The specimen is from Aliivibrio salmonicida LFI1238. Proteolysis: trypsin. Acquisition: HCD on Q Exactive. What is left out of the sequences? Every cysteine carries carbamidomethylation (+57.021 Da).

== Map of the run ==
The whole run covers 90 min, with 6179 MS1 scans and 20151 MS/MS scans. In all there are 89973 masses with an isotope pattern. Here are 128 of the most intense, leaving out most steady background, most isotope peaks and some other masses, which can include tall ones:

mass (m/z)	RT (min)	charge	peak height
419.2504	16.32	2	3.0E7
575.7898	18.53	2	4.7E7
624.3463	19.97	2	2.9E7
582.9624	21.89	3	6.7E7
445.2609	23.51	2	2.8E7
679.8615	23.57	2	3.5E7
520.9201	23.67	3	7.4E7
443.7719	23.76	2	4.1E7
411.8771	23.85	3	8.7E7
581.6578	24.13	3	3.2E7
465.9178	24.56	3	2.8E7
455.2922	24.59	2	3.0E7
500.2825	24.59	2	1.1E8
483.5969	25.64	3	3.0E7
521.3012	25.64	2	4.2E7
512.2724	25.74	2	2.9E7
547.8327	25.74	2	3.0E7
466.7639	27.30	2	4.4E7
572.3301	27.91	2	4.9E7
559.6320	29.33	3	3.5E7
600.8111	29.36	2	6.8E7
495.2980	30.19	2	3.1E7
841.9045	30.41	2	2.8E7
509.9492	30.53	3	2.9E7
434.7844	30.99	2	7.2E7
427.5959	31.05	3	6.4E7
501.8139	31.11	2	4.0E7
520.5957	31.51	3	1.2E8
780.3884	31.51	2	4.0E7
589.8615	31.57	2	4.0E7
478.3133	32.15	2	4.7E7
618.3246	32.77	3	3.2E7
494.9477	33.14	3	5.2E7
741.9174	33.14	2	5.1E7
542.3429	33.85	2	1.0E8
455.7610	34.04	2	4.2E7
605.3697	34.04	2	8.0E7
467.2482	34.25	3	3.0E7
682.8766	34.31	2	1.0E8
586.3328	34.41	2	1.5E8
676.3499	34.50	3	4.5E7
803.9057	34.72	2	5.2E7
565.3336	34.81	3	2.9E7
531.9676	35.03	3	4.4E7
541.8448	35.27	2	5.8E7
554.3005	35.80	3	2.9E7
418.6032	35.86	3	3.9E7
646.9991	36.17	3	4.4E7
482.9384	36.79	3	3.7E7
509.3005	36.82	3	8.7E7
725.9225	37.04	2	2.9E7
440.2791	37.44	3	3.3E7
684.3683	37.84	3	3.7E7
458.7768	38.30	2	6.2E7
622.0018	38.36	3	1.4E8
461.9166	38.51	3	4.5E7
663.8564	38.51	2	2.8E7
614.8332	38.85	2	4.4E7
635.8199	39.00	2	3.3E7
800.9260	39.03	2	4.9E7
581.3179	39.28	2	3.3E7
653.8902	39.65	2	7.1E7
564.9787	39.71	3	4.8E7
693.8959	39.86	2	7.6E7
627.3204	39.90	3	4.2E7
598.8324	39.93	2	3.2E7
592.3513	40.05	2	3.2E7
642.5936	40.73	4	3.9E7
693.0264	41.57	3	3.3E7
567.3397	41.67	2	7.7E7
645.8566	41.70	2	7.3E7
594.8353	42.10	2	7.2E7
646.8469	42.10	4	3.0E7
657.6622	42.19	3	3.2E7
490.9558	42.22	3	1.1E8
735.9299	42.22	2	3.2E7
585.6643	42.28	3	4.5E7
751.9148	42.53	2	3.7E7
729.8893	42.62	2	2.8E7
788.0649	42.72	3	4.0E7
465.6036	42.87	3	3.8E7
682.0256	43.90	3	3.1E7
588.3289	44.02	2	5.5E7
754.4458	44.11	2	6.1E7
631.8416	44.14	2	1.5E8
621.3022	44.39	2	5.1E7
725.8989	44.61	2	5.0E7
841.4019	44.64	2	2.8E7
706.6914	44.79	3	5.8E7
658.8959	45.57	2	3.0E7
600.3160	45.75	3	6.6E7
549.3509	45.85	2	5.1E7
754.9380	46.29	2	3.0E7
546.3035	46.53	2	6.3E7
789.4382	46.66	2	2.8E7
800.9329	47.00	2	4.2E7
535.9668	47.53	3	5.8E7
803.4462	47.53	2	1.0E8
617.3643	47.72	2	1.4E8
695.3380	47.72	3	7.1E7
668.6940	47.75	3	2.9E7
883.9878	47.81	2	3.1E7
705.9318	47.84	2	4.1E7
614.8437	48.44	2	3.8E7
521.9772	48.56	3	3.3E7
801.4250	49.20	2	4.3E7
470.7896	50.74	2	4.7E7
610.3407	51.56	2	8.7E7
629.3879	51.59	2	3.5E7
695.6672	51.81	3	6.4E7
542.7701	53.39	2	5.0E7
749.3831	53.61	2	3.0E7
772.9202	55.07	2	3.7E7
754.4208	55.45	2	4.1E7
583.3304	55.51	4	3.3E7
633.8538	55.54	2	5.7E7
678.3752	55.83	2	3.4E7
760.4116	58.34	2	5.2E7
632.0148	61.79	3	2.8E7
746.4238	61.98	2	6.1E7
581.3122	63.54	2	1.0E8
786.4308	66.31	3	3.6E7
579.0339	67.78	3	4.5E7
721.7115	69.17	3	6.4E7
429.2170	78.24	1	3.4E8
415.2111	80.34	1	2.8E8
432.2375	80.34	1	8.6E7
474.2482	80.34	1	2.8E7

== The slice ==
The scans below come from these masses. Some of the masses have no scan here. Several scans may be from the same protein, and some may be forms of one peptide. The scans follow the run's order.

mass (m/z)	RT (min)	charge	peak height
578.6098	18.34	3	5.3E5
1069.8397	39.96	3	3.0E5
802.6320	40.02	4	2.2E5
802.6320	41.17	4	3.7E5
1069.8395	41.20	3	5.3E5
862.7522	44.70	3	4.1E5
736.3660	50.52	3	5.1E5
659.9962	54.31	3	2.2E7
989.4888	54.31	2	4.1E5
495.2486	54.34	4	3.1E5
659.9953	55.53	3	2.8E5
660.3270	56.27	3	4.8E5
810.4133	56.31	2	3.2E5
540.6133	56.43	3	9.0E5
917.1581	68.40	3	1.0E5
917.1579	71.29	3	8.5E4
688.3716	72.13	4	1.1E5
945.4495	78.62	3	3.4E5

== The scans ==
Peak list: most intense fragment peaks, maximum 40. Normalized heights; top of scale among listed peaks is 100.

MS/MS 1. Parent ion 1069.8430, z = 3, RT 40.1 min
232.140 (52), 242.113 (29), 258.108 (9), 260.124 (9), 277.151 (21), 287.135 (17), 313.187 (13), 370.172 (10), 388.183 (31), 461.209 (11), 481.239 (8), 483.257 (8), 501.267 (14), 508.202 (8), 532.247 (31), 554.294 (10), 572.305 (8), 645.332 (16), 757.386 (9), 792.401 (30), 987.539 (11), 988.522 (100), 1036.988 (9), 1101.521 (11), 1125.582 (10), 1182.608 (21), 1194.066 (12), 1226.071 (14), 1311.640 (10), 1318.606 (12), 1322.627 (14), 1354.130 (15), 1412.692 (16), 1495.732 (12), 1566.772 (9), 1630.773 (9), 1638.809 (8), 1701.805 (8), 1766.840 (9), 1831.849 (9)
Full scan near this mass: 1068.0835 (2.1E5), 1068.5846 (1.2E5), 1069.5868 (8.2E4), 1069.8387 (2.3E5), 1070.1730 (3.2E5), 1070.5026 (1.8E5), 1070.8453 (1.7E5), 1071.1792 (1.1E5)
Best hit: TSAQLANASYQEIEAAM[Oxidation]TEGHPVFIANN[Deamidated]GR
Certainty: almost certain, 98%
Ions assigned: 232.14 y2 +GR; 461.21 y4 +NN[Deamidated]; 532.25 y5 +A; 645.33 y6 +I; 792.40 y7 +F; 988.52 y9 +PV; 1125.58 y10 +H; 1182.61 y11 +G; 1311.64 y12 +E; 1412.69 y13 +T; 1630.77 y15 +AM[Oxidation]; 1701.81 y16 +A; 1036.99 y19^2+ +EIE; 1226.07 y22^2+ +SYQ; 1318.61 y24^2+ +NA; 1354.13 y25^2+ +A; 260.12 b3 +TSA; 388.18 b4 +Q; 501.27 b5 +L; 572.31 b6 +A; 757.39 b8 +NA; 1495.73 y14-CH4SO; 1566.77 y15-CH4SO; 1766.84 y17-CH4SO; 1194.07 y22-CH4SO^2+; 242.11 b3-H2O; 370.17 b4-H2O; 483.26 b5-H2O; 554.29 b6-H2O; 258.11 internal QE; 287.14 internal SAQ; 313.19 internal AQL; 508.20 internal SYQE

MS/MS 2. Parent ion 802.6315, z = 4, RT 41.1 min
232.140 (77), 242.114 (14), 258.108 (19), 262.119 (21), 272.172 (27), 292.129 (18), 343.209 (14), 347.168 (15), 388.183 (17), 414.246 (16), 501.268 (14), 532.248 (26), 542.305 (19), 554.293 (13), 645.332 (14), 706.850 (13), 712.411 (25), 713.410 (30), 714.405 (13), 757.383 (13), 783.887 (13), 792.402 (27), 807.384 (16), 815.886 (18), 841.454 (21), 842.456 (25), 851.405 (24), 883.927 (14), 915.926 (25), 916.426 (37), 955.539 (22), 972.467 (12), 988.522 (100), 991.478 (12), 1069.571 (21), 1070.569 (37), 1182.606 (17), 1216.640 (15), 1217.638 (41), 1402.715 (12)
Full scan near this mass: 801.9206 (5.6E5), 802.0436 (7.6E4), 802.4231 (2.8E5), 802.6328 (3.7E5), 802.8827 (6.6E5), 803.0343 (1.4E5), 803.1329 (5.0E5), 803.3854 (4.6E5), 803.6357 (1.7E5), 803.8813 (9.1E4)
Same neutral mass as scan 1, at another charge. Shared peaks include scan 1's b5, b8, y2, y5, y6, y7, y9 and y11.
Best hit: TSAQLANASYQEIEAAM[Oxidation]TEGHPVFIANN[Deamidated]GR
Certainty: almost certain, 98%
Ions assigned: 232.14 y2 +GR; 347.17 y3 +N[Deamidated]; 532.25 y5 +AN; 645.33 y6 +I; 792.40 y7 +F; 988.52 y9 +PV; 1182.61 y11 +GH; 706.85 y13^2+ +TE; 815.89 y15^2+ +AM[Oxidation]; 851.41 y16^2+ +A; 915.93 y17^2+ +E; 972.47 y18^2+ +I; 388.18 b4; 501.27 b5 +L; 757.38 b8 +ANA; 783.89 y15-CH4SO^2+; 883.93 y17-CH4SO^2+; 242.11 b3-H2O; 554.29 b6-H2O; 258.11 internal QE; 292.13 internal YQ; 916.43 y17^2+ isotope

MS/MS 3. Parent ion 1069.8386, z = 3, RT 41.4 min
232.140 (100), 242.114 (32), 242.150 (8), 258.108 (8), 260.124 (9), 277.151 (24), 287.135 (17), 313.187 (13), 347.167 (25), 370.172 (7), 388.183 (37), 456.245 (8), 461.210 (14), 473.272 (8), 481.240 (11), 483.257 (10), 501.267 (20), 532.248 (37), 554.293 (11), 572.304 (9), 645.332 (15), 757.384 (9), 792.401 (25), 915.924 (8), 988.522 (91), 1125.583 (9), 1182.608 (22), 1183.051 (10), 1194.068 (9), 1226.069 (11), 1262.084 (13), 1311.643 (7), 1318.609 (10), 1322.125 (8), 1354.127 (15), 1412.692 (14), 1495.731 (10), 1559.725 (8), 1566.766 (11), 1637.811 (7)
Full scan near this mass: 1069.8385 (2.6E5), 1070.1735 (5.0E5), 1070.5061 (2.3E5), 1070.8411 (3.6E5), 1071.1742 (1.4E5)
The same neutral mass as scan 2, at another charge and at about the same time. The peaks in common include that scan's y2, y3, y5, y6, y7, y9, y11 and y17^2+.
Best hit: TSAQLANASYQEIEAAM[Oxidation]TEGHPVFIANN[Deamidated]GR
Certainty: almost certain, 99%
Ions assigned: 232.14 y2 +GR; 347.17 y3 +N[Deamidated]; 461.21 y4 +N; 532.25 y5 +A; 645.33 y6 +I; 792.40 y7 +F; 988.52 y9 +PV; 1125.58 y10 +H; 1182.61 y11 +G; 1311.64 y12 +E; 1412.69 y13 +T; 1559.73 y14 +M[Oxidation]; 915.92 y17^2+ +EAA; 1226.07 y22^2+; 1318.61 y24^2+ +NA; 1354.13 y25^2+ +A; 260.12 b3 +TSA; 388.18 b4 +Q; 501.27 b5 +L; 572.30 b6 +A; 757.38 b8 +NA; 1495.73 y14-CH4SO; 1566.77 y15-CH4SO; 1637.81 y16-CH4SO; 1194.07 y22-CH4SO^2+; 1322.13 y25-CH4SO^2+; 242.11 b3-H2O; 370.17 b4-H2O; 483.26 b5-H2O; 554.29 b6-H2O; 473.27 a5; 242.15 internal QL; 258.11 internal QE; 287.14 internal SAQ; 313.19 internal AQL

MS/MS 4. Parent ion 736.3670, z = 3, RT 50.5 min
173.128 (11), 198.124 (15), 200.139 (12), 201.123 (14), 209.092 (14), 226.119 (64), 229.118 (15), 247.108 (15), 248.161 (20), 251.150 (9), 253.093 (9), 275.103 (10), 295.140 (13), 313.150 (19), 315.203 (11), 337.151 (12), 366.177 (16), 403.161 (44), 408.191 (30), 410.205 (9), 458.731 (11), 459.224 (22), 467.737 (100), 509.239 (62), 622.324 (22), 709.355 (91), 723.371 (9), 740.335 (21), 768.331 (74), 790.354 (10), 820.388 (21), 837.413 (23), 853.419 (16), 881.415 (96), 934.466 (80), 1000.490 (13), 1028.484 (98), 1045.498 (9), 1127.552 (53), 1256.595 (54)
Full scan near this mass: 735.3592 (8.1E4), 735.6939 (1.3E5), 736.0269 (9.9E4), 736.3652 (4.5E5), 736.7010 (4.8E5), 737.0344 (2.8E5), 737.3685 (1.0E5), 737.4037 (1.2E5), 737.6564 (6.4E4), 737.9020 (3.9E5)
Best hit: QYQLDHLFVEPQSITCTK
Certainty: highly likely, 90%
Ions assigned: 248.16 y2 +TK; 408.19 y3 +C; 509.24 y4 +T; 622.32 y5 +I; 709.36 y6 +S; 837.41 y7 +Q; 934.47 y8 +P; 467.74 y8^2+; 820.39 y7-NH3; 410.21 y7-H2O^2+; 458.73 y8-H2O^2+; 459.22 y8-NH3^2+; 275.10 b2-NH3; 403.16 b3-NH3; 768.33 b6-NH3; 881.42 b7-NH3; 1028.48 b8-NH3; 1127.55 b9-NH3; 1256.60 b10-NH3; 173.13 internal SI-CO; 198.12 internal PQ-CO; 201.12 internal SI; 226.12 internal PQ; 229.12 internal LD; 251.15 internal HL; 253.09 internal DH; 295.14 internal PQS-H2O; 313.15 internal PQS; 366.18 internal LDH

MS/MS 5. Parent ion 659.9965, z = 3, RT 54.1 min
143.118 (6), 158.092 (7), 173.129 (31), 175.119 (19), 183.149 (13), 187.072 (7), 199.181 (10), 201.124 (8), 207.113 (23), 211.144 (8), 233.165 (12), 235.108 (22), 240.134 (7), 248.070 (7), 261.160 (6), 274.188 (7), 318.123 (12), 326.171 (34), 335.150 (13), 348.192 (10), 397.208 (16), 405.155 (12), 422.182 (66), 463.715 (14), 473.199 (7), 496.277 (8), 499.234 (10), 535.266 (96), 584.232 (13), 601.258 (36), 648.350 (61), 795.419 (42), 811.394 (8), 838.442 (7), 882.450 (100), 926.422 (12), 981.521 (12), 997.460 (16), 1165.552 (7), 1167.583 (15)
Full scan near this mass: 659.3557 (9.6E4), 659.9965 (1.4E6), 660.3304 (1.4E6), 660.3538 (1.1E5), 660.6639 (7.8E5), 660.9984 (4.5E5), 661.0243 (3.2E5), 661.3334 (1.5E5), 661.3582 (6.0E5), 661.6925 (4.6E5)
Best hit: DDKNQPLDAVSFILSCR
Certainty: almost certain, 99%
Ions assigned: 175.12 y1 +R; 335.15 y2 +C; 422.18 y3 +S; 535.27 y4 +L; 648.35 y5 +I; 795.42 y6 +F; 882.45 y7 +S; 981.52 y8 +V; 1167.58 y10 +DA; 473.20 b4; 601.26 b5 +Q; 811.39 b7 +PL; 926.42 b8 +D; 463.72 b8^2+; 997.46 b9 +A; 499.23 b9^2+; 158.09 y1-NH3; 318.12 y2-NH3; 405.16 y3-NH3; 584.23 b5-NH3; 1165.55 b11-H2O; 173.13 internal LS-CO; 183.15 internal PL-CO; 187.07 internal DA; 201.12 internal LS; 207.11 internal SF-CO; 211.14 internal PL; 233.17 internal FI-CO; 235.11 internal SF; 248.07 internal SC; 261.16 internal FI; 326.17 internal PLD; 348.19 internal SFI; 397.21 internal PLDA; 496.28 internal PLDAV

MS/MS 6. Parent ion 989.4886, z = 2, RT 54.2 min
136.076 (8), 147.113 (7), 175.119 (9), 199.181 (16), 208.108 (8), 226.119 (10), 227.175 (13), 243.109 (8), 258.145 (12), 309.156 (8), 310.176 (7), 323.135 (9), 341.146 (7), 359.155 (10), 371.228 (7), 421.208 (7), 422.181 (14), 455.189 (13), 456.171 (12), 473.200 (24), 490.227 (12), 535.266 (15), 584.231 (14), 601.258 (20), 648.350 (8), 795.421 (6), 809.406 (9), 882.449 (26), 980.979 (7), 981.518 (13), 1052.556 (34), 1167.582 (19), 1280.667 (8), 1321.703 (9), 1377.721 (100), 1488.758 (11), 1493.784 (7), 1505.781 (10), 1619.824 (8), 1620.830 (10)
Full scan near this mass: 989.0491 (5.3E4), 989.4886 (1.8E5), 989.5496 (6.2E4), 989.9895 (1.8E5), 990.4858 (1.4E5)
Same neutral mass as scan 5, at another charge and at about the same time. The peaks in common include scan 5's y1, y3, y4, y5, y6, y7, y8 and y10.
Best hit: DDKNQPLDAVSFILSCR
Certainty: almost certain, 99%
Ions assigned: 175.12 y1 +R; 422.18 y3 +SC; 535.27 y4 +L; 648.35 y5 +I; 795.42 y6 +F; 882.45 y7 +S; 981.52 y8 +V; 1052.56 y9 +A; 1167.58 y10 +D; 1280.67 y11 +L; 1377.72 y12 +P; 1505.78 y13 +Q; 1619.82 y14 +N; 359.16 b3 +DDK; 473.20 b4 +N; 601.26 b5 +Q; 1488.76 y13-NH3; 341.15 b3-H2O; 455.19 b4-H2O; 456.17 b4-NH3; 584.23 b5-NH3; 490.23 b9-H2O^2+; 980.98 prec-NH3^2+; 199.18 internal IL-CO; 226.12 internal QP; 227.18 internal IL; 243.11 internal NQ; 258.15 internal AVS; 1620.83 y14 isotope

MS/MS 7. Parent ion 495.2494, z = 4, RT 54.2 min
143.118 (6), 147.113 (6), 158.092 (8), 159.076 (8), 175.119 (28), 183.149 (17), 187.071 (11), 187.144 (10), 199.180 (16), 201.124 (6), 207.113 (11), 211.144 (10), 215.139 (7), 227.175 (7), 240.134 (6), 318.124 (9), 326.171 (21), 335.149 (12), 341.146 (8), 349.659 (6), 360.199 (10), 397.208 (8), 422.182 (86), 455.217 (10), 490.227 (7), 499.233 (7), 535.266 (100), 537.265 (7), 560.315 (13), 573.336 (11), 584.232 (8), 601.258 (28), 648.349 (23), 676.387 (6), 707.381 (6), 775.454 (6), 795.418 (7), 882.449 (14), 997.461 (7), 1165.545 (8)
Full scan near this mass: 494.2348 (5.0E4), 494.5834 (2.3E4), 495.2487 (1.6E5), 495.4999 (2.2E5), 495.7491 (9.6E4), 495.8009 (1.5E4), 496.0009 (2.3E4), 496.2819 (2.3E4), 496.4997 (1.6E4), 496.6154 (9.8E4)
The same neutral mass as scan 5, at another charge and at about the same time. The peaks in common include scan 5's b9^2+, y1, y2, y3, y4, y5, y6 and y7.
Best hit: DDKNQPLDAVSFILSCR
Certainty: almost certain, 99%
Ions assigned: 175.12 y1 +R; 335.15 y2 +C; 422.18 y3 +S; 535.27 y4 +L; 648.35 y5 +I; 795.42 y6 +F; 882.45 y7 +S; 601.26 b5; 349.66 b6^2+ +P; 997.46 b9 +LDA; 499.23 b9^2+; 158.09 y1-NH3; 318.12 y2-NH3; 341.15 b3-H2O; 584.23 b5-NH3; 490.23 b9-H2O^2+; 1165.55 b11-H2O; 159.08 internal DA-CO; 183.15 internal PL-CO; 187.07 internal DA; 199.18 internal IL-CO; 201.12 internal LS; 211.14 internal PL; 227.18 internal IL; 326.17 internal PLD; 397.21 internal PLDA

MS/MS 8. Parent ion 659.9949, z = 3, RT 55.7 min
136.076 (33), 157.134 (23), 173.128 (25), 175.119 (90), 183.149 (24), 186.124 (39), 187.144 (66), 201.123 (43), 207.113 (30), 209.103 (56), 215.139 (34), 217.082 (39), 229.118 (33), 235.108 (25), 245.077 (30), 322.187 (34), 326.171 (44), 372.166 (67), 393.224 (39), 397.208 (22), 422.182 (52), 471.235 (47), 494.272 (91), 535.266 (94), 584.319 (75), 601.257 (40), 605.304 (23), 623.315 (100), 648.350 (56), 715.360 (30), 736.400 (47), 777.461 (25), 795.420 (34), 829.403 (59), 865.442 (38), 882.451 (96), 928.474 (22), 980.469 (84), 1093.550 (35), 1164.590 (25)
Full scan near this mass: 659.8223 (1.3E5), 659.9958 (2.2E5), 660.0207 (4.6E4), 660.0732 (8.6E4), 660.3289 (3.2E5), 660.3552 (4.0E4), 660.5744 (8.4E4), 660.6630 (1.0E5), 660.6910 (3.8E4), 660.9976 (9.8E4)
Same neutral mass as scan 6, in a different charge state, but 2 min later. The peaks in common include that scan's b5, y1, y3, y4, y5, y6 and y7.
Best hit: DDKNQPLDAVSFILSCR
Certainty: highly likely, 90%
Ions assigned: 175.12 y1 +R; 422.18 y3 +SC; 535.27 y4 +L; 648.35 y5 +I; 795.42 y6 +F; 882.45 y7 +S; 601.26 b5; 326.17 internal PLD; 397.21 internal PLDA

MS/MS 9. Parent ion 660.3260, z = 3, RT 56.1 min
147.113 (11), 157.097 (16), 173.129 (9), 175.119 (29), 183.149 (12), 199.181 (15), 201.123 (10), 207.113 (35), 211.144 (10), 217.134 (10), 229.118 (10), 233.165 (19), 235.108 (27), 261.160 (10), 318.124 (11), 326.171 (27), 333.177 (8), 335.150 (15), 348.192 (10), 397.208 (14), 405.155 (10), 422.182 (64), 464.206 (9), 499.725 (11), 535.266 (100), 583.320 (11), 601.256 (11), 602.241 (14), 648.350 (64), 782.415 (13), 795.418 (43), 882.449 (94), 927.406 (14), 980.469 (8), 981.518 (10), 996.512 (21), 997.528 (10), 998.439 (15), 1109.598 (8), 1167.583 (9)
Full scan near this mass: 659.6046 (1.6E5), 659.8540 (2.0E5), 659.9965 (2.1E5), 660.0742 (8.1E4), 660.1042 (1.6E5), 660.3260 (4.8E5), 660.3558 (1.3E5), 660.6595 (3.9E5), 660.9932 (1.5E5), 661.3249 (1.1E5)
Against scan 7, the neutral mass is about 0.99 Da heavier. Recurring here: scan 7's y1, y2, y3, y4, y5, y6 and y7. Shifted by that mass, divided by the ion's charge: scan 7's b5 to 602.24, b9 to 998.44, b9^2+ to 499.73.
Best hit: DDKN[Deamidated]QPLDAVSFILSCR
Certainty: more likely than not, 65%
Other candidates: DDKNQ[Deamidated]PLDAVSFILSCR (less likely, 30%)
The doubt is over which residue is modified.
Ions assigned, taking the likeliest candidate: 175.12 y1 +R; 335.15 y2 +C; 422.18 y3 +S; 535.27 y4 +L; 648.35 y5 +I; 795.42 y6 +F; 882.45 y7 +S; 981.52 y8 +V; 1167.58 y10 +DA; 602.24 b5; 927.41 b8 +PLD; 464.21 b8^2+; 998.44 b9 +A; 499.73 b9^2+; 318.12 y2-NH3; 405.16 y3-NH3; 173.13 internal LS-CO; 183.15 internal PL-CO; 201.12 internal LS; 207.11 internal SF-CO; 211.14 internal PL; 229.12 internal LD; 233.17 internal FI-CO; 235.11 internal SF; 261.16 internal FI; 326.17 internal PLD; 348.19 internal SFI; 397.21 internal PLDA

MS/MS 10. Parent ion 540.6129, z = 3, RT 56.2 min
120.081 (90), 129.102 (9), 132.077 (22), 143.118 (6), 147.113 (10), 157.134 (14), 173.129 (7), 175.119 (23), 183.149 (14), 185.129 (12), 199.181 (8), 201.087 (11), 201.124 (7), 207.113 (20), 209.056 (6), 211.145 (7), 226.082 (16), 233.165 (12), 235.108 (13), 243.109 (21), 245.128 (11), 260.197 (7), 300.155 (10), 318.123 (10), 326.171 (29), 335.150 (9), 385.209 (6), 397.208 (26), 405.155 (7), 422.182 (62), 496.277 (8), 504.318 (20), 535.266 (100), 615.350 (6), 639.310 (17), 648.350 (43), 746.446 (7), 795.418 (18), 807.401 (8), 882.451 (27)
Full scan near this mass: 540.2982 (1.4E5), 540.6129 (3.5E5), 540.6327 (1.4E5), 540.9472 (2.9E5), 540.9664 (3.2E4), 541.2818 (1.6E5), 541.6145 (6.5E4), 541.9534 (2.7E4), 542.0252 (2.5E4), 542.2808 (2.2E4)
Relative to scan 6, this peptide measures about 358.15 Da lighter. Recurring here: that scan's y1, y3, y4, y5, y6 and y7. Moved by the same mass: scan 6's b5 to 243.11 (b2 here).
Best hit: NQPLDAVSFILSCR
Certainty: almost certain, 99%
Ions assigned: 175.12 y1 +R; 335.15 y2 +C; 422.18 y3 +S; 535.27 y4 +L; 648.35 y5 +I; 795.42 y6 +F; 882.45 y7 +S; 243.11 b2 +NQ; 639.31 b6; 318.12 y2-NH3; 405.16 y3-NH3; 226.08 b2-NH3; 807.40 b8-H2O; 173.13 internal LS-CO; 183.15 internal PL-CO; 201.12 internal LS; 207.11 internal SF-CO; 211.15 internal PL; 235.11 internal SF; 300.16 internal LDA; 326.17 internal PLD; 397.21 internal PLDA; 496.28 internal PLDAV; 120.08 F immonium

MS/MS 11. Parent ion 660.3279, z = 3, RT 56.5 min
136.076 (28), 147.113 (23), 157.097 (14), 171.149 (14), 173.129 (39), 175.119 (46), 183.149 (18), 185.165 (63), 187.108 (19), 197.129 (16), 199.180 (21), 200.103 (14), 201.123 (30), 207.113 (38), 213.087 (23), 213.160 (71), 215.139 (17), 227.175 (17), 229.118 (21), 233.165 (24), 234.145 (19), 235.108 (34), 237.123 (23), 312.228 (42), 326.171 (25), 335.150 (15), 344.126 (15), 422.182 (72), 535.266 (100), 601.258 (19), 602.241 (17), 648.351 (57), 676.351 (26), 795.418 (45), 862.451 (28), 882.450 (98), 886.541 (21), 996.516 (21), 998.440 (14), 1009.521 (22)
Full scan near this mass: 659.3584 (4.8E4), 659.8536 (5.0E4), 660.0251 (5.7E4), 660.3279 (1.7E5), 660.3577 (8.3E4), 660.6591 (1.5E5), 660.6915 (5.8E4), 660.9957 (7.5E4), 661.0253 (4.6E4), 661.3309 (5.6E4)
Best hit: DDKN[Deamidated]QPLDAVSFILSCR
Certainty: less likely, 35%
Other candidates: DDKNQPLDAVSFILSCR isolated at M+1 (less likely, 35%); DDKNQ[Deamidated]PLDAVSFILSCR (less likely, 15%)
Ions assigned, taking the likeliest candidate: 175.12 y1 +R; 335.15 y2 +C; 422.18 y3 +S; 535.27 y4 +L; 648.35 y5 +I; 795.42 y6 +F; 882.45 y7 +S; 602.24 b5; 998.44 b9; 326.17 internal PLD

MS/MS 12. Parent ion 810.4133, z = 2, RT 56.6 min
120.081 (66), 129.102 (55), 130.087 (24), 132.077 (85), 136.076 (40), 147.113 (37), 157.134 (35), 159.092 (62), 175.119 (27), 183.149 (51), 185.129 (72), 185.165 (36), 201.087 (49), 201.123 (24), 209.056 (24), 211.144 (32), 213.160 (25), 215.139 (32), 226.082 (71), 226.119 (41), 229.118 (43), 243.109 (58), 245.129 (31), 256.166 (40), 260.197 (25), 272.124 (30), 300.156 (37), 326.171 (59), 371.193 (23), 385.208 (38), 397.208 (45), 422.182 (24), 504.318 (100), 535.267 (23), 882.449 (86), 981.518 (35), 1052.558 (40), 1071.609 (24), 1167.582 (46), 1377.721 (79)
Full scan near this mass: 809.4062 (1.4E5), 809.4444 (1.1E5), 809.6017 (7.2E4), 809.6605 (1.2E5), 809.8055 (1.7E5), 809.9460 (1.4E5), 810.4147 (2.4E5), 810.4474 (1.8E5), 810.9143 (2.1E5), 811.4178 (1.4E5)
The same neutral mass as scan 10, in a different charge state and at about the same time. Recurring here: scan 10's b2, y1, y3, y4 and y7.
Best hit: NQPLDAVSFILSCR
Certainty: almost certain, 99%
Ions assigned: 175.12 y1 +R; 422.18 y3 +SC; 535.27 y4 +L; 882.45 y7 +SFI; 981.52 y8 +V; 1052.56 y9 +A; 1167.58 y10 +D; 1377.72 y12 +PL; 243.11 b2 +NQ; 226.08 b2-NH3; 300.16 internal LDA; 326.17 internal PLD; 397.21 internal PLDA; 120.08 F immonium

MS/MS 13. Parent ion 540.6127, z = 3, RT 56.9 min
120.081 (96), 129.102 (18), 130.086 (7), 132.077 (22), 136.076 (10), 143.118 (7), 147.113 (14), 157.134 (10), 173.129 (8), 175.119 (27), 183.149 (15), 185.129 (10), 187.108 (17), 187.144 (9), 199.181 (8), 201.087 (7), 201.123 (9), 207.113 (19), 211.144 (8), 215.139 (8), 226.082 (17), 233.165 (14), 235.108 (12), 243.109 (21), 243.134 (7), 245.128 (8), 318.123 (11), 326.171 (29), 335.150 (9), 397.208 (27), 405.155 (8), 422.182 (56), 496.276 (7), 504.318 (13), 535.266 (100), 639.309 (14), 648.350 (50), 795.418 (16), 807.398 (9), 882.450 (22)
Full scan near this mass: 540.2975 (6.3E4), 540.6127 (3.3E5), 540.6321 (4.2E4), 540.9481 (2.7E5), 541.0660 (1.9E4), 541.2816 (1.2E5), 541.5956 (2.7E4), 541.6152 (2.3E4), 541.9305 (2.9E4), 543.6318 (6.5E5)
Same precursor as scan 10. Recurring here: that scan's b6, y1, y2, y3, y4, y5, y6 and y7.
Best hit: NQPLDAVSFILSCR
Certainty: almost certain, 99%
Ions assigned: 175.12 y1 +R; 335.15 y2 +C; 422.18 y3 +S; 535.27 y4 +L; 648.35 y5 +I; 795.42 y6 +F; 882.45 y7 +S; 243.11 b2 +NQ; 639.31 b6; 318.12 y2-NH3; 405.16 y3-NH3; 226.08 b2-NH3; 807.40 b8-H2O; 173.13 internal LS-CO; 183.15 internal PL-CO; 187.11 internal VS; 201.12 internal LS; 207.11 internal SF-CO; 211.14 internal PL; 235.11 internal SF; 326.17 internal PLD; 397.21 internal PLDA; 496.28 internal PLDAV; 120.08 F immonium

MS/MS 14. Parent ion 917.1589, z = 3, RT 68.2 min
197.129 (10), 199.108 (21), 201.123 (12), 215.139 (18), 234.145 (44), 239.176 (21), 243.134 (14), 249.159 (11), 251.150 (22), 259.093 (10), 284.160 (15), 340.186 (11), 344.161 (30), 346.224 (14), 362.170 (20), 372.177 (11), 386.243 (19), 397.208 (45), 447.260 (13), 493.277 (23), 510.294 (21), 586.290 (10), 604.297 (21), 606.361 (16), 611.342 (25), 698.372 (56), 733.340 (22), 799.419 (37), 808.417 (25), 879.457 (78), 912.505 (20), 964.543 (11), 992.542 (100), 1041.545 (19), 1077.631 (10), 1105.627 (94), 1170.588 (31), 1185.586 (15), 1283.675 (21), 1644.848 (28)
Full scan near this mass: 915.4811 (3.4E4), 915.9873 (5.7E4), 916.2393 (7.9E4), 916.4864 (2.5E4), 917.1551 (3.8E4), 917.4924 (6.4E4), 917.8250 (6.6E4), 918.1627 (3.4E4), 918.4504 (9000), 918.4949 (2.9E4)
Best hit: HLLEISDALLPTYLEEITSTLYSK
Certainty: almost certain, 99%
Ions assigned: 234.15 y2 +SK; 397.21 y3 +Y; 199.11 y3^2+; 510.29 y4 +L; 611.34 y5 +T; 698.37 y6 +S; 799.42 y7 +T; 912.51 y8 +I; 1041.55 y9 +E; 1170.59 y10 +E; 1283.68 y11 +L; 1644.85 y14 +PTY; 251.15 b2 +HL; 493.28 b4 +LE; 606.36 b5 +I; 808.42 b7 +SD; 879.46 b8 +A; 992.54 b9 +L; 1105.63 b10 +L; 346.22 b3-H2O; 964.54 a9; 1077.63 a10; 197.13 internal IT-H2O; 201.12 internal IS; 215.14 internal IT; 243.13 internal LE; 259.09 internal EE; 344.16 internal PTY-H2O; 362.17 internal PTY; 372.18 internal LEE; 604.30 internal PTYLE; 733.34 internal PTYLEE

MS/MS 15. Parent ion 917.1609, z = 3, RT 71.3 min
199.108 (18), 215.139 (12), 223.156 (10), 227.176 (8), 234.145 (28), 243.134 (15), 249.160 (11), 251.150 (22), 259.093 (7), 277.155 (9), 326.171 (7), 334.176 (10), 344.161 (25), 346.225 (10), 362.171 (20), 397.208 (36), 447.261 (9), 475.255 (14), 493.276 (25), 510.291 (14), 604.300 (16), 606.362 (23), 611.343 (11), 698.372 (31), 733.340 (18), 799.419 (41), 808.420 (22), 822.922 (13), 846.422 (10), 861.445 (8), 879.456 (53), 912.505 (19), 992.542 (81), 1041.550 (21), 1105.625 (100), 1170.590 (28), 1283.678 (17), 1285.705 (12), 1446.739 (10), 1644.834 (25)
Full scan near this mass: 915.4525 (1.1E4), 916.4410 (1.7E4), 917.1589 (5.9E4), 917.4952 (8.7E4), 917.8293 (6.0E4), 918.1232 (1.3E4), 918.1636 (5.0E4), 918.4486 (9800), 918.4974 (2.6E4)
Same precursor as scan 14, but 3 min later. Shared peaks include scan 14's y5, y6, y7, y8, y9, y10, y11 and y14.
Best hit: HLLEISDALLPTYLEEITSTLYSK
Certainty: almost certain, 99%
Ions assigned: 234.15 y2 +SK; 397.21 y3 +Y; 199.11 y3^2+; 510.29 y4 +L; 611.34 y5 +T; 698.37 y6 +S; 799.42 y7 +T; 912.51 y8 +I; 1041.55 y9 +E; 1170.59 y10 +E; 1283.68 y11 +L; 1446.74 y12 +Y; 1644.83 y14 +PT; 822.92 y14^2+; 251.15 b2 +HL; 493.28 b4 +LE; 606.36 b5 +I; 808.42 b7 +SD; 879.46 b8 +A; 992.54 b9 +L; 1105.63 b10 +L; 346.23 b3-H2O; 861.45 b8-H2O; 1285.71 b12-H2O; 223.16 a2; 215.14 internal IT; 227.18 internal LL; 243.13 internal LE; 249.16 internal YL-CO; 259.09 internal EE; 277.16 internal YL; 344.16 internal PTY-H2O; 362.17 internal PTY; 475.26 internal LPTY; 604.30 internal PTYLE; 733.34 internal PTYLEE

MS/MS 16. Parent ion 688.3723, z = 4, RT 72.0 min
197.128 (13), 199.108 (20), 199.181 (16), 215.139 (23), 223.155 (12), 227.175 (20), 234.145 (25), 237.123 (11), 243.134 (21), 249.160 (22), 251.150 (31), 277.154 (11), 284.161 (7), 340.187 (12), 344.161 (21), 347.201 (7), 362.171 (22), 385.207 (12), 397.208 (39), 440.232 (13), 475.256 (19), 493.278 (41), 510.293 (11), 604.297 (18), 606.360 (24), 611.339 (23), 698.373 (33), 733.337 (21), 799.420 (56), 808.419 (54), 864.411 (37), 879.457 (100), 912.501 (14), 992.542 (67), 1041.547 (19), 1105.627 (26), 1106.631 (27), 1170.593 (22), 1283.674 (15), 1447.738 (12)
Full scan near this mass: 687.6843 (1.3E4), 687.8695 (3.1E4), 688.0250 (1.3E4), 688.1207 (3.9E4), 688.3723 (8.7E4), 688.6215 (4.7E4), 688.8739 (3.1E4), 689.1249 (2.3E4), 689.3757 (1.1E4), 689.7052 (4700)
Best hit: HLLEISDALLPTYLEEITSTLYSK isolated at M+1
Certainty: almost certain, 99%
Ions assigned: 234.15 y2 +SK; 397.21 y3 +Y; 199.11 y3^2+; 510.29 y4 +L; 611.34 y5 +T; 698.37 y6 +S; 799.42 y7 +T; 912.50 y8 +I; 1041.55 y9 +E; 1170.59 y10 +E; 1283.67 y11 +L; 251.15 b2 +HL; 493.28 b4 +LE; 606.36 b5 +I; 347.20 b6^2+ +S; 808.42 b7 +D; 879.46 b8 +A; 440.23 b8^2+; 992.54 b9 +L; 1105.63 b10 +L; 223.16 a2; 197.13 internal IT-H2O; 199.18 internal LL-CO; 215.14 internal IT; 227.18 internal LL; 243.13 internal LE; 249.16 internal YL-CO; 277.15 internal YL; 344.16 internal PTY-H2O; 362.17 internal PTY; 475.26 internal LPTY; 604.30 internal PTYLE; 733.34 internal PTYLEE; 1106.63 b10 isotope

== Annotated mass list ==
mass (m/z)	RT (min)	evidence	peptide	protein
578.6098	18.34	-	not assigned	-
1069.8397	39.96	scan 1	TSAQLANASYQEIEAAM[Oxidation]TEGHPVFIANN[Deamidated]GR	bibC
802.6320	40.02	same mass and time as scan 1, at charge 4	TSAQLANASYQEIEAAM[Oxidation]TEGHPVFIANN[Deamidated]GR	bibC
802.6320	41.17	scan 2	TSAQLANASYQEIEAAM[Oxidation]TEGHPVFIANN[Deamidated]GR	bibC
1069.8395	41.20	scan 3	TSAQLANASYQEIEAAM[Oxidation]TEGHPVFIANN[Deamidated]GR	bibC
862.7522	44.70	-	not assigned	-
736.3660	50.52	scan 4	QYQLDHLFVEPQSITCTK	bibC
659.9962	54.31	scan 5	DDKNQPLDAVSFILSCR	bibC
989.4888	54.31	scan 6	DDKNQPLDAVSFILSCR	bibC
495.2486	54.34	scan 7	DDKNQPLDAVSFILSCR	bibC
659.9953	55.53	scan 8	DDKNQPLDAVSFILSCR	bibC
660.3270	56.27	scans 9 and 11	DDKN[Deamidated]QPLDAVSFILSCR (site uncertain)	bibC
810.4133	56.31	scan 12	NQPLDAVSFILSCR	bibC
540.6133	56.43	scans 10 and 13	NQPLDAVSFILSCR	bibC
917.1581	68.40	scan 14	HLLEISDALLPTYLEEITSTLYSK	bibC
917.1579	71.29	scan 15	HLLEISDALLPTYLEEITSTLYSK	bibC
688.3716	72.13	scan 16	HLLEISDALLPTYLEEITSTLYSK isolated at M+1	bibC
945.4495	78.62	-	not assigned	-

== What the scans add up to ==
- Scans 1, 2, 3, 4, 5, 6, 7, 8, 9, 10, 11, 12, 13, 14, 15 and 16: 5 peptides of Bisucaberin biosynthesis protein C (bibC, B6EP94). These scans cover residues 278-336 and 346-375 of its 819 residues.